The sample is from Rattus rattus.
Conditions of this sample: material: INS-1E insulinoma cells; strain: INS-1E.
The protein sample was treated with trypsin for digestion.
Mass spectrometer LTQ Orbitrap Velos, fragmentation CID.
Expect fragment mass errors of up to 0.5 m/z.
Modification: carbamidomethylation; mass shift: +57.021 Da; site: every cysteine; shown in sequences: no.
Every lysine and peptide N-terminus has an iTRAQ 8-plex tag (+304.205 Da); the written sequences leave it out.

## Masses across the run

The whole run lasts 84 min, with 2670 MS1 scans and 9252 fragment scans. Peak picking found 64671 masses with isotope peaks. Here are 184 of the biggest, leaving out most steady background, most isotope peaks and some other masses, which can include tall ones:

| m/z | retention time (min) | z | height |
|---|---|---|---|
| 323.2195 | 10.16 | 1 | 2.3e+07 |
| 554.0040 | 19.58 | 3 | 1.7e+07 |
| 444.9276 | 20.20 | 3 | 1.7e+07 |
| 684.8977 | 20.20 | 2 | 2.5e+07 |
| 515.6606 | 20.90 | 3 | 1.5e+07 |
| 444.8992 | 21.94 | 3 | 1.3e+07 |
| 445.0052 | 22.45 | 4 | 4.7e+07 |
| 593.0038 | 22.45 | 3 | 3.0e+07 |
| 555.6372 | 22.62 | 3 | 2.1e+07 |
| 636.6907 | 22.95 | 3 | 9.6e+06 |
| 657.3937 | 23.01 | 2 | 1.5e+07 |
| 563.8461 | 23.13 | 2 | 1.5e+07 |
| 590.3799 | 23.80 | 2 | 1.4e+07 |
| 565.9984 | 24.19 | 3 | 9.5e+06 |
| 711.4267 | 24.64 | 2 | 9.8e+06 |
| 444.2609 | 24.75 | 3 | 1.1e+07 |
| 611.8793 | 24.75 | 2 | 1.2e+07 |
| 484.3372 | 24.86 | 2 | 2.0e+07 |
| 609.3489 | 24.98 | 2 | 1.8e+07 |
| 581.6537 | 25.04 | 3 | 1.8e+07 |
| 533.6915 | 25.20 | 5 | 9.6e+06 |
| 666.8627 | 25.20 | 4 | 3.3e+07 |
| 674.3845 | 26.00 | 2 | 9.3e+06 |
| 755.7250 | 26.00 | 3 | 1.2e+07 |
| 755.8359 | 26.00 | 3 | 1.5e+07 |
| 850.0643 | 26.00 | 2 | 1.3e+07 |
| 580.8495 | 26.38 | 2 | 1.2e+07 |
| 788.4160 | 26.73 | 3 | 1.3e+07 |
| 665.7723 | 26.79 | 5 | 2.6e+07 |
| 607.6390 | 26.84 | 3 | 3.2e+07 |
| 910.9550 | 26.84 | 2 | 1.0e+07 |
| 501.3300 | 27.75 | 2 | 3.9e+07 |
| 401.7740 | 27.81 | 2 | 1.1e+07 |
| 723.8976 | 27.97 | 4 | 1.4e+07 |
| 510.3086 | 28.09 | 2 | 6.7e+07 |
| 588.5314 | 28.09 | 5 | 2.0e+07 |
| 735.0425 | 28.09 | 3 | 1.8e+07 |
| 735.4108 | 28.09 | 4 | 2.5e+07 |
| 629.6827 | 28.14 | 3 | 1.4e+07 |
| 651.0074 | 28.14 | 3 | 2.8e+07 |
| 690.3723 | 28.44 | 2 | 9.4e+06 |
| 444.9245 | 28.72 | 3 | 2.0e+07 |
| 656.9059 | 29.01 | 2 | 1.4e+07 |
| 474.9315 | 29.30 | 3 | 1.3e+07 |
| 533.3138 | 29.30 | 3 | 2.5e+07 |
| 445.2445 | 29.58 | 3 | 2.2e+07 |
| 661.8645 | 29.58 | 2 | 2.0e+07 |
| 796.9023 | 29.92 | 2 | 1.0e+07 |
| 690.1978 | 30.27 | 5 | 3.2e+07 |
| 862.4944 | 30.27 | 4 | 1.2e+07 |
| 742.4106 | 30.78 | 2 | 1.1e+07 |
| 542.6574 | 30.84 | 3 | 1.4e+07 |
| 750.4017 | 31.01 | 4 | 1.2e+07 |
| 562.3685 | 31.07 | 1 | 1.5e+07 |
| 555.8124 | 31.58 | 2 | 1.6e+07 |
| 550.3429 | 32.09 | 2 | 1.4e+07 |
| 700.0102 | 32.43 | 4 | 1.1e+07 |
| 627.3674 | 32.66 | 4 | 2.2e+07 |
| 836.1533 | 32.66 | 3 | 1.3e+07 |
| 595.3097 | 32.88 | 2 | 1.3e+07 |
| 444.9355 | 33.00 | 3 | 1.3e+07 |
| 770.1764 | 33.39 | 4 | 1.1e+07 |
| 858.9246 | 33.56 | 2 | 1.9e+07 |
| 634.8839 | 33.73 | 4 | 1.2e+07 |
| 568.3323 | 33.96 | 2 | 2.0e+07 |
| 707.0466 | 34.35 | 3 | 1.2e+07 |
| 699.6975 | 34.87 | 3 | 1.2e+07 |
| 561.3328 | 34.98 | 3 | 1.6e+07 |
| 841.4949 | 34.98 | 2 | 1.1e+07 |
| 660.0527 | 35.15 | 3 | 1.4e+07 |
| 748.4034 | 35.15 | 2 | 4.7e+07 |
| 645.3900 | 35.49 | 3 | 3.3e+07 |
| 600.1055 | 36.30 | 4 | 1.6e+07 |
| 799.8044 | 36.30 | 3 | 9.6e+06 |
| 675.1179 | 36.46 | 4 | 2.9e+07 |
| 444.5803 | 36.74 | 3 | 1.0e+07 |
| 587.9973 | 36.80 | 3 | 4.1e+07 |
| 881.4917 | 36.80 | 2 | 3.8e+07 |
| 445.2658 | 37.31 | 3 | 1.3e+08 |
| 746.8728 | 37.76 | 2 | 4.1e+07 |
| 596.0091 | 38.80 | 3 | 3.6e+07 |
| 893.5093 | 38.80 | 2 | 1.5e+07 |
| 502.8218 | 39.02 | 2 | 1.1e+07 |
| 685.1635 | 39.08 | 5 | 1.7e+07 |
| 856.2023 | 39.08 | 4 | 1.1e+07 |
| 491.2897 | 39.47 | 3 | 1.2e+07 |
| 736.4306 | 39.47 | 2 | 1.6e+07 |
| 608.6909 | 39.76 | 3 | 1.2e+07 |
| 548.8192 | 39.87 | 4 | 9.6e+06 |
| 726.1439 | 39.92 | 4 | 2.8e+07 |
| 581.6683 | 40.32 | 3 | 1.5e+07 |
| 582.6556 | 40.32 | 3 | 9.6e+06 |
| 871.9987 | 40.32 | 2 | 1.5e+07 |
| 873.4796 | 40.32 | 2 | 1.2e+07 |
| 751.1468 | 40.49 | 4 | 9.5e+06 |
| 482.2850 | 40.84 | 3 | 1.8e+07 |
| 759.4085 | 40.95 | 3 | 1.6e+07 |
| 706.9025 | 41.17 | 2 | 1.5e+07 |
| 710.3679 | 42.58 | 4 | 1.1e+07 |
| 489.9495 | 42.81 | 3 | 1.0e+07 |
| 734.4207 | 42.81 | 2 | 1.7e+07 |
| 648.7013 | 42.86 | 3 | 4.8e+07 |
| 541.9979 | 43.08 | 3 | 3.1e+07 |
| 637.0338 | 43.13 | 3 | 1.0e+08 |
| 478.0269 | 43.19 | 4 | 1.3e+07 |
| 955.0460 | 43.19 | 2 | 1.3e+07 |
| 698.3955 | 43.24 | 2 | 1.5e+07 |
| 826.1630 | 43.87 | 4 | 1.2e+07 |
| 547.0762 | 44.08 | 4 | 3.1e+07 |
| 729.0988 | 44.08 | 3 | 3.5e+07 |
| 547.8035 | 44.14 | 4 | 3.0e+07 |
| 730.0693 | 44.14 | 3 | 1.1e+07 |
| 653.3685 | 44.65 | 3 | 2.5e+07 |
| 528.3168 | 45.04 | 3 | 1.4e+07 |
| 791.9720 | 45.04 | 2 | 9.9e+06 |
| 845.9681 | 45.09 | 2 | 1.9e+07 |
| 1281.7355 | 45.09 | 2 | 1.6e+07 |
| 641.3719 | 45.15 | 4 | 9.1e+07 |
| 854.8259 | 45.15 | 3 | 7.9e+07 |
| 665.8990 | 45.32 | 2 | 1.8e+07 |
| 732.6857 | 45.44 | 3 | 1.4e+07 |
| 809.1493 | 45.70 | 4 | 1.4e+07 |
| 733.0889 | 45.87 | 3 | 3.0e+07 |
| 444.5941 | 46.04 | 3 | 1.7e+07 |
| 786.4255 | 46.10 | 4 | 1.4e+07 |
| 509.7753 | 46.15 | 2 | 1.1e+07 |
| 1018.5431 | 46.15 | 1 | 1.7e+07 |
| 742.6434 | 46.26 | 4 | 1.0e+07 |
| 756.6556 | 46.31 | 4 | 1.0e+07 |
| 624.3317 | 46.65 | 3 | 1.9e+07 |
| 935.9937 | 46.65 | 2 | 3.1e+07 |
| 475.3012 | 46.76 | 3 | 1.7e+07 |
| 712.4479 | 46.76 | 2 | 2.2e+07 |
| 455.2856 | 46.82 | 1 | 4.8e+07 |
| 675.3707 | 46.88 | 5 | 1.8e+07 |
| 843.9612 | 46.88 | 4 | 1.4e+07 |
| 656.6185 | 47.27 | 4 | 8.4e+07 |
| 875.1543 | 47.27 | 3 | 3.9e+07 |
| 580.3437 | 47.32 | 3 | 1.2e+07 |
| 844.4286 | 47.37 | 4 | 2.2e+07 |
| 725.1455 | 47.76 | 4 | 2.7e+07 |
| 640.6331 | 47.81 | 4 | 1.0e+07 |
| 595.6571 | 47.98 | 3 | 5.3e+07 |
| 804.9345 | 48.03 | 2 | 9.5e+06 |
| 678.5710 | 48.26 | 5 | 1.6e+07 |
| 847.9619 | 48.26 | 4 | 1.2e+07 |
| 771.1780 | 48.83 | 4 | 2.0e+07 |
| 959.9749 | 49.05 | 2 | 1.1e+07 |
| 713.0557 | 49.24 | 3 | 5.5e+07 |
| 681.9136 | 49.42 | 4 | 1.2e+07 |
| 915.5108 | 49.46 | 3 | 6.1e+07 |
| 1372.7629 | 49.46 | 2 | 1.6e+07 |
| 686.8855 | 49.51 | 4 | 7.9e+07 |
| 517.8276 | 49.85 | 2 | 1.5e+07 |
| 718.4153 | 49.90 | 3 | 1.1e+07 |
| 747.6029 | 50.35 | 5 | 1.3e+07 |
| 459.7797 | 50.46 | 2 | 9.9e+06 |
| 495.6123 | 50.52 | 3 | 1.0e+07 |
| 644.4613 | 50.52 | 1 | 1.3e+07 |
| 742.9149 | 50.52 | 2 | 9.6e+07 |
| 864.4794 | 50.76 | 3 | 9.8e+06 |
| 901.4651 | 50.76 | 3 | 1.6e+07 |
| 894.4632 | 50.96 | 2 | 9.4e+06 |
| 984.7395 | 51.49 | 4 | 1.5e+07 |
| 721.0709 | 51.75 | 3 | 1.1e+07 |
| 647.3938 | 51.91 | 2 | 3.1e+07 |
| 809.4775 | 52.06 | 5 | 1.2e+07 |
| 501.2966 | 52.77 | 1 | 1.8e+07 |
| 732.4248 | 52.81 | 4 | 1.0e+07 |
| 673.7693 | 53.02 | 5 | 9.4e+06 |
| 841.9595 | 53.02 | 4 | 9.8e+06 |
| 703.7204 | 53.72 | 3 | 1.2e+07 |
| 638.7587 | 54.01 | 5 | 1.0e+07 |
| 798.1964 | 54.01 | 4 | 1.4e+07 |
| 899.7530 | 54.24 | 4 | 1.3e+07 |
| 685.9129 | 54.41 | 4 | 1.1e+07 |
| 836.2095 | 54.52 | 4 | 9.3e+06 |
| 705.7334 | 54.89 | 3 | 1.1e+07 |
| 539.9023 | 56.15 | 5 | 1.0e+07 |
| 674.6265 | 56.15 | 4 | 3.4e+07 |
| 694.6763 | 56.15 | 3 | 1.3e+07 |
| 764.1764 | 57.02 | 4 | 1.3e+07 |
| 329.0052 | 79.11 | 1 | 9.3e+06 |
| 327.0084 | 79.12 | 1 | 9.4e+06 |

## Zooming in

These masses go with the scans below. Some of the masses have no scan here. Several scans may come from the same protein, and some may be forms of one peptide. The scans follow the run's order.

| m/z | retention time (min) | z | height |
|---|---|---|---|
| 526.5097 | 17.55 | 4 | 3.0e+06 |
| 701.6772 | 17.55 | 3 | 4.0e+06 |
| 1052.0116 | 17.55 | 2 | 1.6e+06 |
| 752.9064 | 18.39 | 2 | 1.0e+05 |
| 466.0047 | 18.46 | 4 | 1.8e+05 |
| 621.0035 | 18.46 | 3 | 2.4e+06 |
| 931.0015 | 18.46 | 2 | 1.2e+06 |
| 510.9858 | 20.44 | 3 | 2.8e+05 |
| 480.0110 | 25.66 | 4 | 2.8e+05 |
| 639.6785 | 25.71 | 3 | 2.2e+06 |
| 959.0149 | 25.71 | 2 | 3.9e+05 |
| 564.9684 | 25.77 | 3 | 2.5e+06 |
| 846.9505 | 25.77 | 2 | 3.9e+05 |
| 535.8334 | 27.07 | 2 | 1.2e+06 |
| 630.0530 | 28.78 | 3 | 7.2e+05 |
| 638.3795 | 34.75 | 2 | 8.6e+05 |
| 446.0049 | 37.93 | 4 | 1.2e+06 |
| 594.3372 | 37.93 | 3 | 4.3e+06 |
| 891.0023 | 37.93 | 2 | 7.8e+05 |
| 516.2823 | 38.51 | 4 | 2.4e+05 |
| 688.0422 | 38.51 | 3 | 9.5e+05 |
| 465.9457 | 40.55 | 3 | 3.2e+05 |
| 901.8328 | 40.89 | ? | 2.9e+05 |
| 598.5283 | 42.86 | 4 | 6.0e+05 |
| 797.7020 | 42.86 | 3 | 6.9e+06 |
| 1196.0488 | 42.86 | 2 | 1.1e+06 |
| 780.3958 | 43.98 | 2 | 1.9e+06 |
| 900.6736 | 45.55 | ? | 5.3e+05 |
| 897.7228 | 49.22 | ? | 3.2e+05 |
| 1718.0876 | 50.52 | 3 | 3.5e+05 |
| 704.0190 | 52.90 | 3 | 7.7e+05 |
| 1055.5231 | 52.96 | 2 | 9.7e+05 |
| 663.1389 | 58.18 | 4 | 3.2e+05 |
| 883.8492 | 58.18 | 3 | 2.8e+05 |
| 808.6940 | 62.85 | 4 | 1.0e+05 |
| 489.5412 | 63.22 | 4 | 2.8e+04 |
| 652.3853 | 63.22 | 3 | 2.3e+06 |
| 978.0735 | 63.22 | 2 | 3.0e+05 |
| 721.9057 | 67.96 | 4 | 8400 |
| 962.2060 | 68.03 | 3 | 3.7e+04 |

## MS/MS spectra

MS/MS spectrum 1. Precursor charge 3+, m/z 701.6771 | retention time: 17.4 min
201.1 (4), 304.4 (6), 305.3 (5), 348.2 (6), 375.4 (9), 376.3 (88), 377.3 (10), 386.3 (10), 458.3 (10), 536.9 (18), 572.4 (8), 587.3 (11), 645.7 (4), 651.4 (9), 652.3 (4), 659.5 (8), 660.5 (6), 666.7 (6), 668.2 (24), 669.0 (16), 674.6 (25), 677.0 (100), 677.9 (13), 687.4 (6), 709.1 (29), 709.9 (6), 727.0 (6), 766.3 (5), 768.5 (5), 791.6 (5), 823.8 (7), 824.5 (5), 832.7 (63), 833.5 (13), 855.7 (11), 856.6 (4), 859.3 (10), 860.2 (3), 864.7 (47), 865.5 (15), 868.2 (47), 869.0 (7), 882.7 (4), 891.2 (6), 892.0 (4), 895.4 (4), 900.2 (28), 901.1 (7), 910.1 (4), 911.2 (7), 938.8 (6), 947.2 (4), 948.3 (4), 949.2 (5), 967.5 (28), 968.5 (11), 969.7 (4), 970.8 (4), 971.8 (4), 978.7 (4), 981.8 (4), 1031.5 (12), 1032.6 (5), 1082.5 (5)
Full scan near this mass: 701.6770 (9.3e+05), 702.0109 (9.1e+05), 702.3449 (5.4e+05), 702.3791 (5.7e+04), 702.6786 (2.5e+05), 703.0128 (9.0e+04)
Peptide call: APVDNRDHNEEM[Oxidation]VTR
Confidence: 98%
Other possibilities: none found
Ions assigned: a1 348.2, y3 375.4, b1 376.3, b1 isotope 377.3, b7++ 536.9, b3 572.4, y5 651.4, y5 isotope 652.3, a4 659.5, b4 687.4, y11++ 709.1, b10++ 727.0, y12++ 766.3, b11++ 791.6, y14++ 864.7, y8 1031.5, y8 isotope 1032.6

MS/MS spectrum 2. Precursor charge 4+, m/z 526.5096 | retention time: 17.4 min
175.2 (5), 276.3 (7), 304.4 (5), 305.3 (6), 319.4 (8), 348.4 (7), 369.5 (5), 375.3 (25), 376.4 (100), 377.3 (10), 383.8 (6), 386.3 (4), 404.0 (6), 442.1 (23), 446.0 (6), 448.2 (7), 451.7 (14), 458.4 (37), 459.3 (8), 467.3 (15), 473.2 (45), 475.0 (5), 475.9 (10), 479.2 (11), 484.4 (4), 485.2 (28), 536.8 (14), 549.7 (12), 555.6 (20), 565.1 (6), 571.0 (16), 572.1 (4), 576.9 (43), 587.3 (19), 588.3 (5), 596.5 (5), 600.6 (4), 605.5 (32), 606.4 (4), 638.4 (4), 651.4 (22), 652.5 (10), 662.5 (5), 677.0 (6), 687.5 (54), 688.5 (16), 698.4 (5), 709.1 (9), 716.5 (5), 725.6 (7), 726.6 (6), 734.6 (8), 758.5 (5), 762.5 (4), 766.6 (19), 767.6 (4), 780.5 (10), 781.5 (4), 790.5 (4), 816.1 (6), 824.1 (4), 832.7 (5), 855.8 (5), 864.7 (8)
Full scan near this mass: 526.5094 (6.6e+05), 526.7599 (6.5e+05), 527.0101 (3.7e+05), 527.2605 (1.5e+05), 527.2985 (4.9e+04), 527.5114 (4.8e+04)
The same neutral mass as scan 1, at another charge and at about the same time. Recurring here: that scan's b1, b4, b7++, y3, y5, y11++, y12++ and y14++.
Peptide call: APVDNRDHNEEM[Oxidation]VTR
Confidence: 99%
Other possibilities: none found
Ions assigned: y1 175.2, y2 276.3, a1 348.4, y3 375.3, b1 376.4, b1 isotope 377.3, b9+++ 442.1, y11+++ 473.2, b10+++ 485.2, b7++ 536.8, y14+++ or b12+++ 576.9, b8++ 605.5, y5 651.4, y5 isotope 652.5, b9++ 662.5, b4 687.5, b4 isotope 688.5, y11++ 709.1, y12++ 766.6, y6 780.5, y6 isotope 781.5, y13++ 816.1, y14++ 864.7

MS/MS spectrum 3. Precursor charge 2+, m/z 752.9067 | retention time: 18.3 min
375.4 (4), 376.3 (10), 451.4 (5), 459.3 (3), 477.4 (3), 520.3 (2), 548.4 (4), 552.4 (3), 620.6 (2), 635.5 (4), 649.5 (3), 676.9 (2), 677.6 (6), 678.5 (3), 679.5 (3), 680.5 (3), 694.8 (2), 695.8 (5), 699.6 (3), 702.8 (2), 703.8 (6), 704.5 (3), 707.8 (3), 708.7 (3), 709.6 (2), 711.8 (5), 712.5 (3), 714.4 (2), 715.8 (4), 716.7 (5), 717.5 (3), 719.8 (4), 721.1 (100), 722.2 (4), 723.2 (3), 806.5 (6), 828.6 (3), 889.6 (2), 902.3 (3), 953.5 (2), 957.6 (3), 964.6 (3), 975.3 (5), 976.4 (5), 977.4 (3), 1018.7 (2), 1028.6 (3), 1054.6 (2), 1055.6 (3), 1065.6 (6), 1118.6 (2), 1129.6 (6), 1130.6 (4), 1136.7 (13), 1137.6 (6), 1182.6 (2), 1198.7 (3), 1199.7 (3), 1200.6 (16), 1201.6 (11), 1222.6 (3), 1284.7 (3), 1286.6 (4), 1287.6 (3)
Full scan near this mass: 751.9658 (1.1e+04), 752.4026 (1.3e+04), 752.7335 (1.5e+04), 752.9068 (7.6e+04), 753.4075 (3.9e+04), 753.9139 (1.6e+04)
Peptide call: ATAEEM[Oxidation]TK
Confidence: 90%
Other possibilities: none found
Ions assigned: b1 376.3, y1 451.4, b2-H2O 459.3, b2 477.4, a3 520.3, b3 548.4, y2 552.4, b4 677.6, b4 isotope 678.5, y3 699.6, b5 806.5, y4 828.6, b6 953.5, y5 957.6, y6 1028.6, b7 1054.6, y7 1129.6, y7 isotope 1130.6

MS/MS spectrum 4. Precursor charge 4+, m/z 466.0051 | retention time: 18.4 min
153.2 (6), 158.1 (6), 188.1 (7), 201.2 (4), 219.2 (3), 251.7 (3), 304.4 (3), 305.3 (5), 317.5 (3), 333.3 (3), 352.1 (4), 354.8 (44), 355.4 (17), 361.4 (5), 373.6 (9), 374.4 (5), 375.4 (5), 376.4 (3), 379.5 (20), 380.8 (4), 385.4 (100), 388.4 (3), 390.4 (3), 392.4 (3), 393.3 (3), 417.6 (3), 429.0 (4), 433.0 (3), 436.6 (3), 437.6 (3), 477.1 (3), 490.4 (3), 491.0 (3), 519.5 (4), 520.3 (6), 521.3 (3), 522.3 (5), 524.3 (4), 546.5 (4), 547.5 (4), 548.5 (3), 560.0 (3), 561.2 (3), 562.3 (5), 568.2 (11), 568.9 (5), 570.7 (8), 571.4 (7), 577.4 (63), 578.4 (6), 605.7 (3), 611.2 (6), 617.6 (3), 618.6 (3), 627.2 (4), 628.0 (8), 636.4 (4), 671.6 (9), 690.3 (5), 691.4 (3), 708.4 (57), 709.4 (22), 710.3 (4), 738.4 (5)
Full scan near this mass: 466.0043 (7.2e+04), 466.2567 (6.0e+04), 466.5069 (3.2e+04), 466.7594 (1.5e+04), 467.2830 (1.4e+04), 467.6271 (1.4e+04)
Peptide call: SQSNKPSYEGR
Confidence: 99%
Other possibilities: none found
Ions assigned: y6++ 354.8, b1 392.4, b2 520.3, b2 isotope 521.3, y4 524.3, y7++ 570.7, b5++ 577.4, y5 611.2, y9++ 671.6, y6 708.4, y6 isotope 709.4

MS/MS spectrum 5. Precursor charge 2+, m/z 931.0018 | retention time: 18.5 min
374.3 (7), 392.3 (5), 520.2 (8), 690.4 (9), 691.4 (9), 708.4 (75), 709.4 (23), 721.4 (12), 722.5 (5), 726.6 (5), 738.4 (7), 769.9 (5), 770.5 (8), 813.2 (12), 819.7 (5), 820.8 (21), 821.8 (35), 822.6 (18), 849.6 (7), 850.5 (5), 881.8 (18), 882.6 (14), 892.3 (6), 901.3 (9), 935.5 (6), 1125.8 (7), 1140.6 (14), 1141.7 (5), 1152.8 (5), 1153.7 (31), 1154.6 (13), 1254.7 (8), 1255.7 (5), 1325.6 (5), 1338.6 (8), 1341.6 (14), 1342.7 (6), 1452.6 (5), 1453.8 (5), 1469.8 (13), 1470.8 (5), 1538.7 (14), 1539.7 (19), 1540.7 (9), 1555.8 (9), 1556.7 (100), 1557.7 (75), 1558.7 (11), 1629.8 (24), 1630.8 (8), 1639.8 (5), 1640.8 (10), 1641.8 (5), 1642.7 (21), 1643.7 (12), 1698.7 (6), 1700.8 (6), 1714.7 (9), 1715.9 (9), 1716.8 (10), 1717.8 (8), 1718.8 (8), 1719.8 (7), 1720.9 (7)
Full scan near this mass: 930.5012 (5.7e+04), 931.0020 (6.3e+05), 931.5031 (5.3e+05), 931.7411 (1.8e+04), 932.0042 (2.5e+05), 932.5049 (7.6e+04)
Same neutral mass as scan 4, at another charge and at about the same time. Recurring here: that scan's b1, b2 and y6.
Peptide call: SQSNKPSYEGR
Confidence: 99%
Other possibilities: none found
Ions assigned: b1 392.3, b2 520.2, y6-H2O 690.4, y6 708.4, y6 isotope 709.4, b4 721.4, b4 isotope 722.5, y7 1140.6, y7 isotope 1141.7, b5 1153.7, b5 isotope 1154.6, y8 1254.7, y8 isotope 1255.7, y9 1341.6, y9 isotope 1342.7, y10 1469.8, y10 isotope 1470.8, b9 1629.8, b9 isotope 1630.8

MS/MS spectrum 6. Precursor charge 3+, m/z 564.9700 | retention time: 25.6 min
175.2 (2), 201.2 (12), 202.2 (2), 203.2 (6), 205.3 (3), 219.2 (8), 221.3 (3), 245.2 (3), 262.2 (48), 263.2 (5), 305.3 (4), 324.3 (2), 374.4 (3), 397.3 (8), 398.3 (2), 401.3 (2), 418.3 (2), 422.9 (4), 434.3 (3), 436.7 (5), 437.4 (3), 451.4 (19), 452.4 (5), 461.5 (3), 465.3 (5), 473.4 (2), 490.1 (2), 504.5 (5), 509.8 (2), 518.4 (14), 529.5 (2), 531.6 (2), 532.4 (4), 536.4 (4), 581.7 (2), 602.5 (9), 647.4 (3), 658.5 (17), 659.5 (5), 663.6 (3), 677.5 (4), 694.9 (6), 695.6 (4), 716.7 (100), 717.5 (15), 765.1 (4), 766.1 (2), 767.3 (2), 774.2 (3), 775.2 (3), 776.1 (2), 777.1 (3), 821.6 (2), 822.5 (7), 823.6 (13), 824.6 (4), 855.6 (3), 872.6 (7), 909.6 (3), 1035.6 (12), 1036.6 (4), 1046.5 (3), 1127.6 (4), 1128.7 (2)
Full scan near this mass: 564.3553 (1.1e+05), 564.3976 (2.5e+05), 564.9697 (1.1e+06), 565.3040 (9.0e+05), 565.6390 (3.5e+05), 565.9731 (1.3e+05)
Peptide call: GREPGAYPALDSR
Confidence: 99%
Other possibilities: none found
Ions assigned: y1 175.2, y2-NH3 245.2, y2 262.2, b2 518.4, b9++ 602.5, b3 647.4, y6 658.5, y6 isotope 659.5, b11++ 716.7, y7 821.6, b6-NH3 855.6, b6 872.6, b7 1035.6, b7 isotope 1036.6, y10 1046.5

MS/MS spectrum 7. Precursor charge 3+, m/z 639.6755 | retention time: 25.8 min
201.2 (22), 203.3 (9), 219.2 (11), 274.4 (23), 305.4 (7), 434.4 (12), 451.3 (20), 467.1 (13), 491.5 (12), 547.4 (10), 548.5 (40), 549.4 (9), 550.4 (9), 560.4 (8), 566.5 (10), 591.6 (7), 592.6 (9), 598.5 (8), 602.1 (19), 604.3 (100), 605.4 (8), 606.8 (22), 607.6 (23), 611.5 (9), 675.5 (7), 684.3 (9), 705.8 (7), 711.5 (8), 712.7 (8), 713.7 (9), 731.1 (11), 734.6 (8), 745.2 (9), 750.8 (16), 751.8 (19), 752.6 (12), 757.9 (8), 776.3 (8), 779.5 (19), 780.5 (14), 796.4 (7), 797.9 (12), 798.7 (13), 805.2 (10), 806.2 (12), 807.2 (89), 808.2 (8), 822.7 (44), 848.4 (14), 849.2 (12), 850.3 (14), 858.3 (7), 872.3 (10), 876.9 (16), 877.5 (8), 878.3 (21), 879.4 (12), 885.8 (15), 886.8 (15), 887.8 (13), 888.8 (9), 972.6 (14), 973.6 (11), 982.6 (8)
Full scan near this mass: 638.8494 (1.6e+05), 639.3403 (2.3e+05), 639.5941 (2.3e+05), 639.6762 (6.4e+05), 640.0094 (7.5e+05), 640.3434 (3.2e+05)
Peptide call: GENENSKFEVR
Confidence: 90%
Other possibilities: none found
Ions assigned: y4 550.4, y7++ 592.6, b7-H2O++ 675.5, b7++ 684.3, y9++ 713.7, b4 734.6, b8++ 757.9, b9++ 822.7, b5 848.4, b10++ 872.3, y5 982.6

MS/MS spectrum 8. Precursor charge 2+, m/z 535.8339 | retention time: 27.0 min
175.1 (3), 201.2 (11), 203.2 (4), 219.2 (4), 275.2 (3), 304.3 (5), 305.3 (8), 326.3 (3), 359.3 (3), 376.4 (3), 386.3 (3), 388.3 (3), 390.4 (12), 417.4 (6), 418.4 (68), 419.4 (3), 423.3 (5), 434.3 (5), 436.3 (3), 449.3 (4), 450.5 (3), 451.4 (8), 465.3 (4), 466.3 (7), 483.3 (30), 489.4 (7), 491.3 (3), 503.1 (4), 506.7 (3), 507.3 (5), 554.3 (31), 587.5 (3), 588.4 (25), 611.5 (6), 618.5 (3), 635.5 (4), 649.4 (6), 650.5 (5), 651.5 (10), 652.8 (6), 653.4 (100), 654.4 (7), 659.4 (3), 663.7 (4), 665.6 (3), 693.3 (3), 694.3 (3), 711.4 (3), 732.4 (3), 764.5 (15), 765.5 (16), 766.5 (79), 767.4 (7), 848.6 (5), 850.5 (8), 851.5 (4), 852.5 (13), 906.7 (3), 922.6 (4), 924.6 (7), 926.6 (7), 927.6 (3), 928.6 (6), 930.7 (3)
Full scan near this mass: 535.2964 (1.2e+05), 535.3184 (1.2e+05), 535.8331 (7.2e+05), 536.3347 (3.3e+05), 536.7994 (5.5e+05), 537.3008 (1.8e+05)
Peptide call: IVAPPGGR
Confidence: 75%
Other possibilities: none found
Ions assigned: y1 175.1, y4 386.3, a1 390.4, b1 418.4, b1 isotope 419.4, y5-H2O 465.3, y5-NH3 466.3, y5 483.3, a2 489.4, y6 554.3, b3 588.4, y7 653.4, y7 isotope 654.4, b5-H2O 764.5, b5-NH3 765.5

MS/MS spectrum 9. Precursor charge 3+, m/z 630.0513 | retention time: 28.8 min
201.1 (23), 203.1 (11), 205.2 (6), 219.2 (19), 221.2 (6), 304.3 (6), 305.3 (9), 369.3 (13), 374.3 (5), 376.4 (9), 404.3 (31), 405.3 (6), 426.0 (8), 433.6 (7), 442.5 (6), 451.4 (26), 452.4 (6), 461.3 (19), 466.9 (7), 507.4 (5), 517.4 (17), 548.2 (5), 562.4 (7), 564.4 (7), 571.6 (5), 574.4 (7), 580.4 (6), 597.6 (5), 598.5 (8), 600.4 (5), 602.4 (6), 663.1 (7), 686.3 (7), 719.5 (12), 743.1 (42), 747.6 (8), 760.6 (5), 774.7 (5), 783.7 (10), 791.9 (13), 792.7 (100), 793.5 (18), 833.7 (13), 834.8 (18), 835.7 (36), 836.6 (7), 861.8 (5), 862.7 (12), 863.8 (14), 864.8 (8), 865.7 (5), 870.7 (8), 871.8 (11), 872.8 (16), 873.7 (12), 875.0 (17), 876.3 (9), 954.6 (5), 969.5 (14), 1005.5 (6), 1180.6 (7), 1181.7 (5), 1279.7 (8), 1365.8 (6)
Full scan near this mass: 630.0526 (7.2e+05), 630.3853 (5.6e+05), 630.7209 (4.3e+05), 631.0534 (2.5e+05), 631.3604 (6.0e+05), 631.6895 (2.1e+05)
Peptide call: VLTEEEKK
Confidence: 98%
Other possibilities: none found
Ions assigned: b4++ 374.3, a1 376.4, b1 404.3, b1 isotope 405.3, y2++ 442.5, y1 451.4, y1 isotope 452.4, b2 517.4, y4-H2O++ 562.4, y4++ 571.6, b3-H2O 600.4, y6++ 686.3, b7++ 719.5, y7++ 743.1, b4 747.6, b6 1005.5

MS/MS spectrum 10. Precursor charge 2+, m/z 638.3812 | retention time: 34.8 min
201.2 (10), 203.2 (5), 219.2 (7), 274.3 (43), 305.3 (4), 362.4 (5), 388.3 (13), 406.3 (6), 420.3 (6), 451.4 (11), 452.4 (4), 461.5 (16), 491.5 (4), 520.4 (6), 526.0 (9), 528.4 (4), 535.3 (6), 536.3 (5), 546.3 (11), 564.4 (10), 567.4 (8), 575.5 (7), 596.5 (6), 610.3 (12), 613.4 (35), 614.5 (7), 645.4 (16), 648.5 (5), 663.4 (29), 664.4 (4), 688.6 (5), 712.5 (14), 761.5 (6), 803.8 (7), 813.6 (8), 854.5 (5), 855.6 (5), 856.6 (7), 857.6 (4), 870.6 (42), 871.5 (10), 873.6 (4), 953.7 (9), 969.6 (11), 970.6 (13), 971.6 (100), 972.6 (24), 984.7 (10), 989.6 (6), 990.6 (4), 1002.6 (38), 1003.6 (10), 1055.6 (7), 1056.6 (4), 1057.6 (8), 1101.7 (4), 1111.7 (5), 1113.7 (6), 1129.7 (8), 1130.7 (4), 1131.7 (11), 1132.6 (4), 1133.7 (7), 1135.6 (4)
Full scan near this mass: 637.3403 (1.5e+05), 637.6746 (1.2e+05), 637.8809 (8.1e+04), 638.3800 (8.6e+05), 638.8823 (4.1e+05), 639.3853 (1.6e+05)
Peptide call: TGTVPLEVR
Confidence: 99%
Other possibilities: none found
Ions assigned: y2 274.3, b1 406.3, b3-H2O 546.3, b3 564.4, y5-NH3 596.5, y5 613.4, y5 isotope 614.5, b4-H2O 645.4, b4 663.4, b4 isotope 664.4, y6 712.5, y7 813.6, b6-H2O 855.6, y8 870.6, y8 isotope 871.5, b6 873.6, b7-H2O 984.7, b7 1002.6, b7 isotope 1003.6, b8 1101.7

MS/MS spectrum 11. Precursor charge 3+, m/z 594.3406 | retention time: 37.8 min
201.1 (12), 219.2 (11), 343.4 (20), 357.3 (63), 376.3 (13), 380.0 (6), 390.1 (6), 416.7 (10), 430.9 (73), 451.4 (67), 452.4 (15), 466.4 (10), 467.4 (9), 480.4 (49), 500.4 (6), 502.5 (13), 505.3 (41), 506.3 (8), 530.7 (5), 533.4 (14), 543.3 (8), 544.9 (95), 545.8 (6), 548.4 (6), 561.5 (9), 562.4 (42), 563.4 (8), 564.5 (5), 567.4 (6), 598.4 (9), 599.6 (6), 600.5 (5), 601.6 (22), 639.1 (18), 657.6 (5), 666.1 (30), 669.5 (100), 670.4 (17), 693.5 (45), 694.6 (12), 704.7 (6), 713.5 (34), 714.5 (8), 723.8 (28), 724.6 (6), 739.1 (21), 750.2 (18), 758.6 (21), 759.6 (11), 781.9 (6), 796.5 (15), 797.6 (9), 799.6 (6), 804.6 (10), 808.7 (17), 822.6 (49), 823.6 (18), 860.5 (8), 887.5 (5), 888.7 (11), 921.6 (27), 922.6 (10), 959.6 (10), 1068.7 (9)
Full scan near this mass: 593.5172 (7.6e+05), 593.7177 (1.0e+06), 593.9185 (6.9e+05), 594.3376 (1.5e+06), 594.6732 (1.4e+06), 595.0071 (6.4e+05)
Peptide call: AEAHFVELEK
Confidence: 99%
Other possibilities: none found
Ions assigned: b4++ 357.3, b1 376.3, b5++ 430.9, y1 451.4, y1 isotope 452.4, b6++ 480.4, b2 505.3, b2 isotope 506.3, b7++ 544.9, a3 548.4, y2-H2O 562.4, b8++ 601.6, y8++ 639.1, b9++ 666.1, y3 693.5, y3 isotope 694.6, b4 713.5, b4 isotope 714.5, y4-H2O 804.6, y4 822.6, y4 isotope 823.6, b5 860.5, y5 921.6, y5 isotope 922.6, b6 959.6, y6 1068.7

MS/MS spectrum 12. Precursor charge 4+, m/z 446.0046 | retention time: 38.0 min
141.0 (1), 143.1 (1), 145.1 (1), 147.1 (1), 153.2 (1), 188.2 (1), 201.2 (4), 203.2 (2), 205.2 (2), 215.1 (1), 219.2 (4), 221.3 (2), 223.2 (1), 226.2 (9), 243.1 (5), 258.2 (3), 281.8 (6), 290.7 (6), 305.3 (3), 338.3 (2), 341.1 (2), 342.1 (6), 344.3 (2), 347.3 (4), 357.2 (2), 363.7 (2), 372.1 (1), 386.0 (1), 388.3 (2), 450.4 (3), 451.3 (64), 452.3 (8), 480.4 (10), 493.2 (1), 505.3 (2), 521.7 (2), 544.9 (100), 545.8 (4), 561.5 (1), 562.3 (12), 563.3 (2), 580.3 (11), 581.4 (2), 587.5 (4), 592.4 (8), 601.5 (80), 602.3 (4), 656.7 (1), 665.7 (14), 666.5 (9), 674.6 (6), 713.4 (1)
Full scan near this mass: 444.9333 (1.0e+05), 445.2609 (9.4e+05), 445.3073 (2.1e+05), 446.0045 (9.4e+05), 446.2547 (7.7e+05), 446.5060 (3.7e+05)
The same neutral mass as scan 11, at another charge and at about the same time. Shared peaks include that scan's b4++, b6++, b7++, b8++, b9++ and y1.
Peptide call: AEAHFVELEK
Confidence: 99%
Other possibilities: none found
Ions assigned: y1++ 226.2, y2++ 290.7, y3++ 347.3, b4++ 357.2, y1 451.3, y1 isotope 452.3, b6++ 480.4, b7++ 544.9, y2-H2O 562.3, y2-H2O isotope 563.3, y2 580.3, y2 isotope 581.4, b8++ 601.5, b9++ 665.7

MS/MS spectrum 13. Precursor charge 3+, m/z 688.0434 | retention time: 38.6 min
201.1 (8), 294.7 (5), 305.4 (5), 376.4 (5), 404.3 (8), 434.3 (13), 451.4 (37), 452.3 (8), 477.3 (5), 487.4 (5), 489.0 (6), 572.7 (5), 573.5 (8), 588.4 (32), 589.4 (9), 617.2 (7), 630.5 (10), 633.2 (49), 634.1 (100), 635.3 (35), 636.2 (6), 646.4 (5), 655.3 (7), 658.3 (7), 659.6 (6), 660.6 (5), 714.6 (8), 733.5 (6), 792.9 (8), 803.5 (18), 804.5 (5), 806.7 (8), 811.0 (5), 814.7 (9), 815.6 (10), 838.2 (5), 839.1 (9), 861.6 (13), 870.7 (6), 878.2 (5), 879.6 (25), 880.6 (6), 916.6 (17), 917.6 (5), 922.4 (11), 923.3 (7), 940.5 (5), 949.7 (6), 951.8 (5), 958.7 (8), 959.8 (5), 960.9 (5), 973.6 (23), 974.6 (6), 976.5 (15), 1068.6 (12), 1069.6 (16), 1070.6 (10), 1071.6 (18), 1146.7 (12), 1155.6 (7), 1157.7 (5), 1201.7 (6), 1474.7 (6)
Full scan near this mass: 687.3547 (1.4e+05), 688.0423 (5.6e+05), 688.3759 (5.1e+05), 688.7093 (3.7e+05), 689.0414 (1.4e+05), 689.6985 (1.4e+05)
Peptide call: ESNPALGIDCLHK
Confidence: 99%
Other possibilities: none found
Ions assigned: y2++ 294.7, b1 434.3, y1 451.4, y1 isotope 452.3, b7++ 487.4, y5++ 489.0, y2 588.4, y2 isotope 589.4, y8++ 630.5, b3 635.3, b3 isotope 636.2, y10++ 714.6, b5 803.5, b5 isotope 804.5, b12++ 806.7, y4 861.6, b6 916.6, b6 isotope 917.6, b7 973.6, b7 isotope 974.6, y5 976.5, b8-H2O 1068.6, b8-NH3 1069.6, b8-NH3 isotope 1070.6, y6-H2O 1071.6, y7 1146.7, b9 1201.7, b11 1474.7

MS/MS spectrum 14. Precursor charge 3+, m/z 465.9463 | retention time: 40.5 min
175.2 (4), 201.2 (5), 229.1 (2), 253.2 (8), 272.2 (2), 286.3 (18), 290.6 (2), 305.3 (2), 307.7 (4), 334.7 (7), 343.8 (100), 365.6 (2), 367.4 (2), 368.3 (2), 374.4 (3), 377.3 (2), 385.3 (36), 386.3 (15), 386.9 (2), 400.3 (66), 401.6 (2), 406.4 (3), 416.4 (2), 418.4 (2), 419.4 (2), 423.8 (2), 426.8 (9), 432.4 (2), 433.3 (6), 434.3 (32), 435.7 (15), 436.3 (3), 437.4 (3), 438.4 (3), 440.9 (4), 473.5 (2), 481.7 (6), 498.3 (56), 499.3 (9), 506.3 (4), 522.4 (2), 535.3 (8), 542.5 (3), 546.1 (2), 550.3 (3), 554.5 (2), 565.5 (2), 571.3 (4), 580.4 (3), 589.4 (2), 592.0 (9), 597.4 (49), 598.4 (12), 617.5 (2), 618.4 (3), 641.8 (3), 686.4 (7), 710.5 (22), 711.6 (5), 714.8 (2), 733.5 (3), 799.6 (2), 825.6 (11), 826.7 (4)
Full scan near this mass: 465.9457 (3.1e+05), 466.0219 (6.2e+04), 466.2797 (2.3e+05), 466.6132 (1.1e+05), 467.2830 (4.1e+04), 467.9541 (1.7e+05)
Peptide call: EHDLVLPIR
Confidence: 99%
Other possibilities: none found
Ions assigned: y1 175.2, b2++ 286.3, b3++ 343.8, y3 385.3, b4++ 400.3, a1 406.4, b1 434.3, y4 498.3, y4 isotope 499.3, b2 571.3, y5 597.4, y5 isotope 598.4, b3 686.4, y6 710.5, y6 isotope 711.6, b4 799.6, y7 825.6, y7 isotope 826.7

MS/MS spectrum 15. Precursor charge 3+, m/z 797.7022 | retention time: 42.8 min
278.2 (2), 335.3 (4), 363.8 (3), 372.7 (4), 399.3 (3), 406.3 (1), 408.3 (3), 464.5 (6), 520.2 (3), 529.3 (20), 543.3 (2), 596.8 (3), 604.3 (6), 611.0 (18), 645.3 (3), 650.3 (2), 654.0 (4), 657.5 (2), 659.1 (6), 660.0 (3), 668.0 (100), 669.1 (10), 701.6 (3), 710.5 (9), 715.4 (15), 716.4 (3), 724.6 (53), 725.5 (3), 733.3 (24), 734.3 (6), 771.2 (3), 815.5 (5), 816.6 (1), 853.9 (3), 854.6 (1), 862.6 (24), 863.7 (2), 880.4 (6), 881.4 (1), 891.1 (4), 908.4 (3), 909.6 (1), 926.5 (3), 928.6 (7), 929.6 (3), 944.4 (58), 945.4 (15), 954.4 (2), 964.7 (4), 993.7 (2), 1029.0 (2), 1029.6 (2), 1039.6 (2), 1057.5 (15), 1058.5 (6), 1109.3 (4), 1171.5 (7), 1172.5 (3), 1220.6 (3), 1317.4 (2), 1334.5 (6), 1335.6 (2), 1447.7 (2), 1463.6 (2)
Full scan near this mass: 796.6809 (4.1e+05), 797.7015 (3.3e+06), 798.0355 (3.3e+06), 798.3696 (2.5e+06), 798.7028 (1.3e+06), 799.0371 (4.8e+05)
Peptide call: THNSALEYNIFEGM[Oxidation]ECR
Confidence: 99%
Other possibilities: none found
Ions assigned: y2 335.3, b4++ 372.7, b1 406.3, b5++ 408.3, y8++ or b7++ 529.3, b2 543.3, b8++ 611.0, b3 657.5, b9++ or y10++ 668.0, b10-H2O++ 715.4, b10++ 724.6, b5 815.5, b5 isotope 816.6, b12++ 862.6, b13++ 891.1, y7-H2O 926.5, b6 928.6, b6 isotope 929.6, y7 944.4, y7 isotope 945.4, b14++ 964.7, b15++ 1029.0, b7 or y8 1057.5, b16++ 1109.3, y9 1171.5, y9 isotope 1172.5, b8 1220.6, b10 1447.7, y11 1463.6

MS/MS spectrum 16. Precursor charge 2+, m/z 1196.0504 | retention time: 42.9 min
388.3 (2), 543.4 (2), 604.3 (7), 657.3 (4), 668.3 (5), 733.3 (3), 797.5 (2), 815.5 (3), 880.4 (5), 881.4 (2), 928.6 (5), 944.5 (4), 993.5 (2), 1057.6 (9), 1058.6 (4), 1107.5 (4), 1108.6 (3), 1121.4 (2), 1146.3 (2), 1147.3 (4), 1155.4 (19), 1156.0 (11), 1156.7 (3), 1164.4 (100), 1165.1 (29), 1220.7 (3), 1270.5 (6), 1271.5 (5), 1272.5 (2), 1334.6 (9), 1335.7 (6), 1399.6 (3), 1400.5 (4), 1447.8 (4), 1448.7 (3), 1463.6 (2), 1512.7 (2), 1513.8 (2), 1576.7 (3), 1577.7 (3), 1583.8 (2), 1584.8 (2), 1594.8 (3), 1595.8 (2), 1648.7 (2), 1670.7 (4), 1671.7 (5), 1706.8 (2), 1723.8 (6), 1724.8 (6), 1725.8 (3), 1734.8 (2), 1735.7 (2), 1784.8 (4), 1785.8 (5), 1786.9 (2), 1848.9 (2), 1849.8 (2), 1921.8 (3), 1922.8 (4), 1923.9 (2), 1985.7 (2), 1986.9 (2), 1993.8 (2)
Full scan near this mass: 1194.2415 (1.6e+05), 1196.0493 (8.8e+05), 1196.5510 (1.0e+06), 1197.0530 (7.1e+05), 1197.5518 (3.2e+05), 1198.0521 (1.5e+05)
Same neutral mass as scan 15, at another charge and at about the same time. The peaks in common include scan 15's b2, b3, b5, b6, b8, b10 and y7.
Peptide call: THNSALEYNIFEGM[Oxidation]ECR
Confidence: 99%
Other possibilities: none found
Ions assigned: b2 543.4, b3 657.3, y5 668.3, b5 815.5, b6 928.6, y7 944.5, y16++ 993.5, b7 1057.6, b7 isotope 1058.6, b8 1220.7, y10 1334.6, y10 isotope 1335.7, b10 1447.8, b10 isotope 1448.7, y12 1576.7, b11 1594.8, b11 isotope 1595.8, b12 1723.8, b12 isotope 1724.8, y14 1734.8, y14 isotope 1735.7, y15 1848.9, y15 isotope 1849.8

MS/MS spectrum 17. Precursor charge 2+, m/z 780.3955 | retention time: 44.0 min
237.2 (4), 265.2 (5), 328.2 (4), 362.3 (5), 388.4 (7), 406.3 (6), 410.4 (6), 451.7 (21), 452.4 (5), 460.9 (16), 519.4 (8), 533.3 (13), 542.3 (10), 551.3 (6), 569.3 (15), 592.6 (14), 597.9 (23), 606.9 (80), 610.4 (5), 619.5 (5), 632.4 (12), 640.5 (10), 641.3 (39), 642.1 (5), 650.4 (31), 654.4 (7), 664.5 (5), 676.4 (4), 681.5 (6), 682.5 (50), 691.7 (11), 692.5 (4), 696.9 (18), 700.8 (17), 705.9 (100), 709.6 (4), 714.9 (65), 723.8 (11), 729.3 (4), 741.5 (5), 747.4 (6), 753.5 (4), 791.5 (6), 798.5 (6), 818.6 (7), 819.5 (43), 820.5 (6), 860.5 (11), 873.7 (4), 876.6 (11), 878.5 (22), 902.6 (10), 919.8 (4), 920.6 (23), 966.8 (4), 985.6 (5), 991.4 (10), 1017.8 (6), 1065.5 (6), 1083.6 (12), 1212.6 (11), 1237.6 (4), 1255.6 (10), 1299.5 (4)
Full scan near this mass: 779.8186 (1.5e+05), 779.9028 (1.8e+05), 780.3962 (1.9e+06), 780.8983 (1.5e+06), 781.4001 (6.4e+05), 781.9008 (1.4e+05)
Peptide call: TYLHTYESEI
Confidence: 99%
Other possibilities: none found
Ions assigned: b1 406.3, b5++ 460.9, b6++ 542.3, b2-H2O 551.3, b2 569.3, b7++ 606.9, y5 640.5, b8-H2O++ 641.3, b8++ 650.4, b3-H2O 664.5, b3 682.5, b9-H2O++ 705.9, b9++ 714.9, y6 741.5, a4 791.5, b4 819.5, b4 isotope 820.5, y7-H2O 860.5, y7 878.5, b5-H2O 902.6, b5 920.6, y8 991.4, b6-H2O 1065.5, b6 1083.6, b7 1212.6

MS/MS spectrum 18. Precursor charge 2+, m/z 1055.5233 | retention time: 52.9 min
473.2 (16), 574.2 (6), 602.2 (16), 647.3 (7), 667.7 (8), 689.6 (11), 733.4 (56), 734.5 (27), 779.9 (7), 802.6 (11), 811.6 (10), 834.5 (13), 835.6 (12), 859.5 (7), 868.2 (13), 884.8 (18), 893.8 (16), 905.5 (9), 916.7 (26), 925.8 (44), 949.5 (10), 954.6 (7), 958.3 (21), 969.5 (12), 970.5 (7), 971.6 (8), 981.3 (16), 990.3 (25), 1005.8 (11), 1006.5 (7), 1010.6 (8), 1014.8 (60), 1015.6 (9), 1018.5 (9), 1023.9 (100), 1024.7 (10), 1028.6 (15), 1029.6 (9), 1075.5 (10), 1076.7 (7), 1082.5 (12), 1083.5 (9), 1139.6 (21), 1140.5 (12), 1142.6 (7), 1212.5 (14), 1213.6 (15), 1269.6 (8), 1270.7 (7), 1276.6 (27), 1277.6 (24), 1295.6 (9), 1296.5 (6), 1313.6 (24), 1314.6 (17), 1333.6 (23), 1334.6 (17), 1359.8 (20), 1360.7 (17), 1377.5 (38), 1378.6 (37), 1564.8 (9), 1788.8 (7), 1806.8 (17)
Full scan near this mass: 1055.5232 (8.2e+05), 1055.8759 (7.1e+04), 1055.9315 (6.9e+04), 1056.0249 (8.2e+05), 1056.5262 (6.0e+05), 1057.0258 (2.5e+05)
Peptide call: SM[Oxidation]TASGNLGHTPFLDEL
Confidence: 99%
Other possibilities: none found
Ions assigned: b11++ 689.6, y6 733.4, y6 isotope 734.5, b13++ 811.6, y7 834.5, b15++ 925.8, b7 969.5, b7 isotope 970.5, y8 971.6, y9 1028.6, y9 isotope 1029.6, b8 1082.5, b8 isotope 1083.5, b9 1139.6, b9 isotope 1140.5, b10 1276.6, b10 isotope 1277.6, y12-NH3 1295.6, y12-NH3 isotope 1296.5, b11 1377.5, b11 isotope 1378.6

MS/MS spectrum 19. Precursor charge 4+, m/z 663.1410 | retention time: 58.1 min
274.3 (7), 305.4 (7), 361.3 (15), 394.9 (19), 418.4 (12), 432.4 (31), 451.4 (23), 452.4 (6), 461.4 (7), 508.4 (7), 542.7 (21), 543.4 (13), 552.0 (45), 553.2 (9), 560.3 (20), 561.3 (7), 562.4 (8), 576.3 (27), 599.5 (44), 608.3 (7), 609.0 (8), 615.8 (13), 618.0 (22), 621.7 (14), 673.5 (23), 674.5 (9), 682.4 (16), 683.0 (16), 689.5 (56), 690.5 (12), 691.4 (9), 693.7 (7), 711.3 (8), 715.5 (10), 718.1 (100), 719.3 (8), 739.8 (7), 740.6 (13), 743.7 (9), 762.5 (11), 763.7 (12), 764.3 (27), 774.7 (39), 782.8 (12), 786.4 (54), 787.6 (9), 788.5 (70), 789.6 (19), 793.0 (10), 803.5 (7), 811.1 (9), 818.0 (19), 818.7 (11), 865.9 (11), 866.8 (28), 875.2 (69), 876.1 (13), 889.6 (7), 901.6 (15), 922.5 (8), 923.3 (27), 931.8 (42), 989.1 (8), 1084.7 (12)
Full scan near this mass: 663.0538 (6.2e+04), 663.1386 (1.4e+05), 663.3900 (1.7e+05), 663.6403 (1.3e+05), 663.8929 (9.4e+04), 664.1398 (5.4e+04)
Peptide call: GVDLVLNSLAEEKLQASVR
Confidence: 99%
Other possibilities: none found
Ions assigned: y2 274.3, y3 361.3, y4 432.4, b2 461.4, b7++ 508.4, y5-NH3 543.4, b8++ 552.0, y5 560.3, y5 isotope 561.3, b3 576.3, b9-H2O++ 599.5, b9++ 608.3, y8++ 618.0, y6 673.5, y6 isotope 674.5, y9++ 682.4, b4 689.5, b4 isotope 690.5, y10++ 718.1, y11++ 774.7, b5 788.5, b5 isotope 789.6, y12++ 818.0, y13++ 875.2, b6 901.6, y14++ 931.8, b13++ 989.1, b8-H2O 1084.7

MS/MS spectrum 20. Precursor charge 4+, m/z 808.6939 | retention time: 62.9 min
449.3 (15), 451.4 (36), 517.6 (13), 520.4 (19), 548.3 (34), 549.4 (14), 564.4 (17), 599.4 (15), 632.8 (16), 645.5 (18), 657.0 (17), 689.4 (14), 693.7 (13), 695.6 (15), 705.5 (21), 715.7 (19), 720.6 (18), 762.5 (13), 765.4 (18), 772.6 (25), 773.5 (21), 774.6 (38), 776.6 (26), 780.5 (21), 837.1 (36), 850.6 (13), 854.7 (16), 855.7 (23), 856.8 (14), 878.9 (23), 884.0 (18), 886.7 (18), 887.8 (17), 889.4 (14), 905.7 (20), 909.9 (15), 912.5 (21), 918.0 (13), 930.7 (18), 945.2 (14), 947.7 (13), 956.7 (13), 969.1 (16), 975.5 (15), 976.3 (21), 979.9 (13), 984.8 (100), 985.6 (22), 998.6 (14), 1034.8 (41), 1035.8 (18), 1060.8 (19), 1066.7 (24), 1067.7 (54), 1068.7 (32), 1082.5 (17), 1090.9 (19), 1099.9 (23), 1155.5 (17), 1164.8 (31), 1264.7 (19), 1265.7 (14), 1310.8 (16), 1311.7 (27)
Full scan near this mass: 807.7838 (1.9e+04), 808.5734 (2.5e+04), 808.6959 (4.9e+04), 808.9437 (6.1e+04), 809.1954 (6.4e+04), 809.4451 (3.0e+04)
Peptide call: SLSLSLEETPVVFENVTFHQATILPR
Confidence: 55%
Other possibilities: none found
Ions assigned: a3 564.4, y5 599.4, y17+++ 657.0, b4 705.5, b5-H2O 774.6, y7-H2O or b12++ 780.5, y14++ 837.1, y15++ 886.7, b6 905.7, y17++ 984.8, b7 1034.8, b7 isotope 1035.8, y19++ 1099.9

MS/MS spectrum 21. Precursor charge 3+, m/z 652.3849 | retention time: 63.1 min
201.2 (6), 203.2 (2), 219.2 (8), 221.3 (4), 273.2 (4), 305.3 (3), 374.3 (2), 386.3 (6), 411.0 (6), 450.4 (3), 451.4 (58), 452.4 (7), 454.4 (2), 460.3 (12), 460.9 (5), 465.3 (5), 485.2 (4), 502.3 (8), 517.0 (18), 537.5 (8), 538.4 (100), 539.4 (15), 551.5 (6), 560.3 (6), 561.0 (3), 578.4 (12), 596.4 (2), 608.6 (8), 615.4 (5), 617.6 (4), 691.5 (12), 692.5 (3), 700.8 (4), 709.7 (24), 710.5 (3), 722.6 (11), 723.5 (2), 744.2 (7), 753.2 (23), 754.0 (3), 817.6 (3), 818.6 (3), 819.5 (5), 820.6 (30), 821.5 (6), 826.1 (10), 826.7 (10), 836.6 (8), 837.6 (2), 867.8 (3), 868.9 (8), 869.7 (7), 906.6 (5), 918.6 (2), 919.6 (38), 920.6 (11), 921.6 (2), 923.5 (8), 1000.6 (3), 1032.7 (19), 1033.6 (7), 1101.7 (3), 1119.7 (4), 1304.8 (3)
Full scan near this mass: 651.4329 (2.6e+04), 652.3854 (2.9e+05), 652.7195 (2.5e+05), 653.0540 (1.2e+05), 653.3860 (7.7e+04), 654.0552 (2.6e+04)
Peptide call: CIIEVLSNALSK
Confidence: 99%
Other possibilities: none found
Ions assigned: y1 451.4, y1 isotope 452.4, b5++ 460.3, b1 465.3, b6++ 517.0, y2 538.4, y2 isotope 539.4, b2 578.4, b8++ 617.6, b3 691.5, b3 isotope 692.5, b10++ 709.7, y4 722.6, y4 isotope 723.5, b11++ 753.2, y5-NH3 819.5, b4 820.6, b4 isotope 821.5, y5 836.6, y5 isotope 837.6, y6-NH3 906.6, b5 919.6, b5 isotope 920.6, y6 923.5, b6 1032.7, b6 isotope 1033.6, b7-H2O 1101.7, b7 1119.7, b9 1304.8

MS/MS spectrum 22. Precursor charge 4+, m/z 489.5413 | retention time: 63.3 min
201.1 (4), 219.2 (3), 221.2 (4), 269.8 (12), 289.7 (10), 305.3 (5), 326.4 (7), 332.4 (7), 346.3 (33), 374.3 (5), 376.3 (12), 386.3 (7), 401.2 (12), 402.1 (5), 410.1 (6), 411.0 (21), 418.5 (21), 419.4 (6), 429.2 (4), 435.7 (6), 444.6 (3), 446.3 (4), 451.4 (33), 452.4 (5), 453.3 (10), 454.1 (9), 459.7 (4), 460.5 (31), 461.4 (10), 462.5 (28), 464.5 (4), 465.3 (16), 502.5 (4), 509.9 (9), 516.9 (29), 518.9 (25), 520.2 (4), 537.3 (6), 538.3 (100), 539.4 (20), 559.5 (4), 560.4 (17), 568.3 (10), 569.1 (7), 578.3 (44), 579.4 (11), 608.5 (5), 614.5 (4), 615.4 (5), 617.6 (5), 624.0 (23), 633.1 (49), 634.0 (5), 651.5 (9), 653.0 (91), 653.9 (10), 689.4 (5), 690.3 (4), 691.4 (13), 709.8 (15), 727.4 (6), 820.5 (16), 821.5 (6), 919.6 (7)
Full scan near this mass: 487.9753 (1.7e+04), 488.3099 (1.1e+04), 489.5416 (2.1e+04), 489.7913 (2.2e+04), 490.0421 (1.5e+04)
The same neutral mass as scan 21, at another charge and at about the same time. Recurring here: that scan's b4, b5, b5++, b6++, b8++, b10++, y1 and y2.
Peptide call: CIIEVLSNALSK
Confidence: 99%
Other possibilities: none found
Ions assigned: y2++ 269.8, b2++ 289.7, b3++ 346.3, b4++ 411.0, y1 451.4, y1 isotope 452.4, y6-H2O++ 453.3, b5++ 460.5, y6++ 462.5, b1 465.3, y7-H2O++ 509.9, b6++ 516.9, y7++ 518.9, y2 538.3, y2 isotope 539.4, b7++ 560.4, y8++ 568.3, b2 578.3, b2 isotope 579.4, b8++ 617.6, y9-H2O++ 624.0, y9++ 633.1, y3 651.5, b9++ 653.0, y10++ 689.4, b3 691.4, b10++ 709.8, b4 820.5, b4 isotope 821.5, b5 919.6

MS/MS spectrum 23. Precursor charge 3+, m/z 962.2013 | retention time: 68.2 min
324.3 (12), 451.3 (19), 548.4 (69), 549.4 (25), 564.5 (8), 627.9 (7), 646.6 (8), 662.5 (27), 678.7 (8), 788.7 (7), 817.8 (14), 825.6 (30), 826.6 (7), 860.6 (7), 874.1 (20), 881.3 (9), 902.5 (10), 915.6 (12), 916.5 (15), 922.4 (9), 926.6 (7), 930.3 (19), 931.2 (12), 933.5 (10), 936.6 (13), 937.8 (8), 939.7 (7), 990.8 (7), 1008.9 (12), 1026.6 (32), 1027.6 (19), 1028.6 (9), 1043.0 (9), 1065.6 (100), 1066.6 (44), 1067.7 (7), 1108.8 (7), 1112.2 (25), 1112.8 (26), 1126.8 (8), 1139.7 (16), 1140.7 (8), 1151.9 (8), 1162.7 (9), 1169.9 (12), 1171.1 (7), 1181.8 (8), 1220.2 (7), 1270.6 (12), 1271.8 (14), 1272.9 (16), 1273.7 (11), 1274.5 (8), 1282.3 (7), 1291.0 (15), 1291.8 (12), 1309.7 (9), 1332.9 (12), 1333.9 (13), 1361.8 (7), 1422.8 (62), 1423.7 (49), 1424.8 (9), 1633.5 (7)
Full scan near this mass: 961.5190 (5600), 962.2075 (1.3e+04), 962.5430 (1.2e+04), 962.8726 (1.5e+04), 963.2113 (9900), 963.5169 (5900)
Peptide call: EGFNALEPFLPILISNYNPK
Confidence: 99%
Other possibilities: none found
Ions assigned: y1 451.3, y2 548.4, y2 isotope 549.4, y3 662.5, y11++ 788.7, y4 825.6, y4 isotope 826.6, b14++ 930.3, b6 936.6, b6 isotope 937.8, y5 939.7, y6 1026.6, y6 isotope 1027.6, b7 1065.6, b7 isotope 1066.6, b17++ 1112.2, y7 1139.7, y7 isotope 1140.7, b8 1162.7, b9 1309.7, b10 1422.8, b10 isotope 1423.7

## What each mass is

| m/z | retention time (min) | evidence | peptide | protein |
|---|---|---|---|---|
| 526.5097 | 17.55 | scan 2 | APVDNRDHNEEM[Oxidation]VTR | Chgb |
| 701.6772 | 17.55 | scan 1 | APVDNRDHNEEM[Oxidation]VTR | Chgb |
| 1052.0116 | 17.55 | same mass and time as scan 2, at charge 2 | APVDNRDHNEEM[Oxidation]VTR | Chgb |
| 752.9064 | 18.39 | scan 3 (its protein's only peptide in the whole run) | ATAEEM[Oxidation]TK | Hdac2 (rests on one peptide) |
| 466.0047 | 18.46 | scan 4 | SQSNKPSYEGR | Chgb |
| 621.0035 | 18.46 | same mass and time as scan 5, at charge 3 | SQSNKPSYEGR | Chgb |
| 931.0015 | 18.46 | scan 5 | SQSNKPSYEGR | Chgb |
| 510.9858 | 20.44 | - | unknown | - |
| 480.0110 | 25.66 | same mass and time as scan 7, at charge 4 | GENENSKFEVR | Chgb |
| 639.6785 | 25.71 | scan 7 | GENENSKFEVR | Chgb |
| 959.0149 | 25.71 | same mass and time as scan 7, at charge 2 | GENENSKFEVR | Chgb |
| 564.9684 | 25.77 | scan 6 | GREPGAYPALDSR | Chgb |
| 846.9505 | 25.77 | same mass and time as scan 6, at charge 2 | GREPGAYPALDSR | Chgb |
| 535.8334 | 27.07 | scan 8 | IVAPPGGR (uncertain) | Dpysl2 (or a close relative), if the peptide is right |
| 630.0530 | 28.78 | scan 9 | VLTEEEKK | Chgb |
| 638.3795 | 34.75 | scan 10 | TGTVPLEVR | Fasn |
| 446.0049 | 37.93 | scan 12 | AEAHFVELEK | Chgb |
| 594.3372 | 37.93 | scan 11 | AEAHFVELEK | Chgb |
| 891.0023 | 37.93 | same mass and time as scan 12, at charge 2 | AEAHFVELEK | Chgb |
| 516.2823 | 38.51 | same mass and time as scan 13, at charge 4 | ESNPALGIDCLHK | Cct5 |
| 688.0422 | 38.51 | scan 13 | ESNPALGIDCLHK | Cct5 |
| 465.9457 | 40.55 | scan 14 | EHDLVLPIR | Fasn |
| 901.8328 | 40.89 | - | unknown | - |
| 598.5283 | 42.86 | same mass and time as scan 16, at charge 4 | THNSALEYNIFEGM[Oxidation]ECR | Dpysl2 |
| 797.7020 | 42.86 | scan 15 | THNSALEYNIFEGM[Oxidation]ECR | Dpysl2 |
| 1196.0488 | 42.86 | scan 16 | THNSALEYNIFEGM[Oxidation]ECR | Dpysl2 |
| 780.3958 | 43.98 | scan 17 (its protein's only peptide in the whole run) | TYLHTYESEI | Enpp2 (rests on one peptide) |
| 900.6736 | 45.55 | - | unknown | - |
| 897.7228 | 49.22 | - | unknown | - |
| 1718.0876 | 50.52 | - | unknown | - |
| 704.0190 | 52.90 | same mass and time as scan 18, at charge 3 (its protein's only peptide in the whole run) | SM[Oxidation]TASGNLGHTPFLDEL | Uqcrc2 (rests on one peptide) |
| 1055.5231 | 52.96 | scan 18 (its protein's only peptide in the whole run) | SM[Oxidation]TASGNLGHTPFLDEL | Uqcrc2 (rests on one peptide) |
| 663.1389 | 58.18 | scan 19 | GVDLVLNSLAEEKLQASVR | Fasn |
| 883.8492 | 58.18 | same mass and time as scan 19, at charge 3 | GVDLVLNSLAEEKLQASVR | Fasn |
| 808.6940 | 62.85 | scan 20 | SLSLSLEETPVVFENVTFHQATILPR (uncertain) | Fasn, if the peptide is right |
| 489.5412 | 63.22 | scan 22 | CIIEVLSNALSK | Chgb |
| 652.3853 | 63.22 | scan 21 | CIIEVLSNALSK | Chgb |
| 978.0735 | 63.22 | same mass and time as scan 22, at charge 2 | CIIEVLSNALSK | Chgb |
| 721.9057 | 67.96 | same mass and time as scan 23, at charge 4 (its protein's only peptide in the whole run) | EGFNALEPFLPILISNYNPK | Dap3 (rests on one peptide) |
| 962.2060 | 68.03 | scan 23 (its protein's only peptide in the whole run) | EGFNALEPFLPILISNYNPK | Dap3 (rests on one peptide) |

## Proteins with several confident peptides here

- Scans 1, 2, 4, 5, 6, 7, 9, 11, 12, 21 and 22: 7 peptides of Secretogranin-1 (Chgb, O35314, Rattus norvegicus). These scans cover residues 21-47, 74-84, 216-225, 285-295, 418-430 and 645-652 of its 675 residues.
- Scans 10, 14 and 19: 3 peptides of Fatty acid synthase (Fasn, P12785, Rattus norvegicus). These scans cover residues 928-936, 1734-1752 and 2164-2172 of its 2505 residues. Scan 20 may belong here too.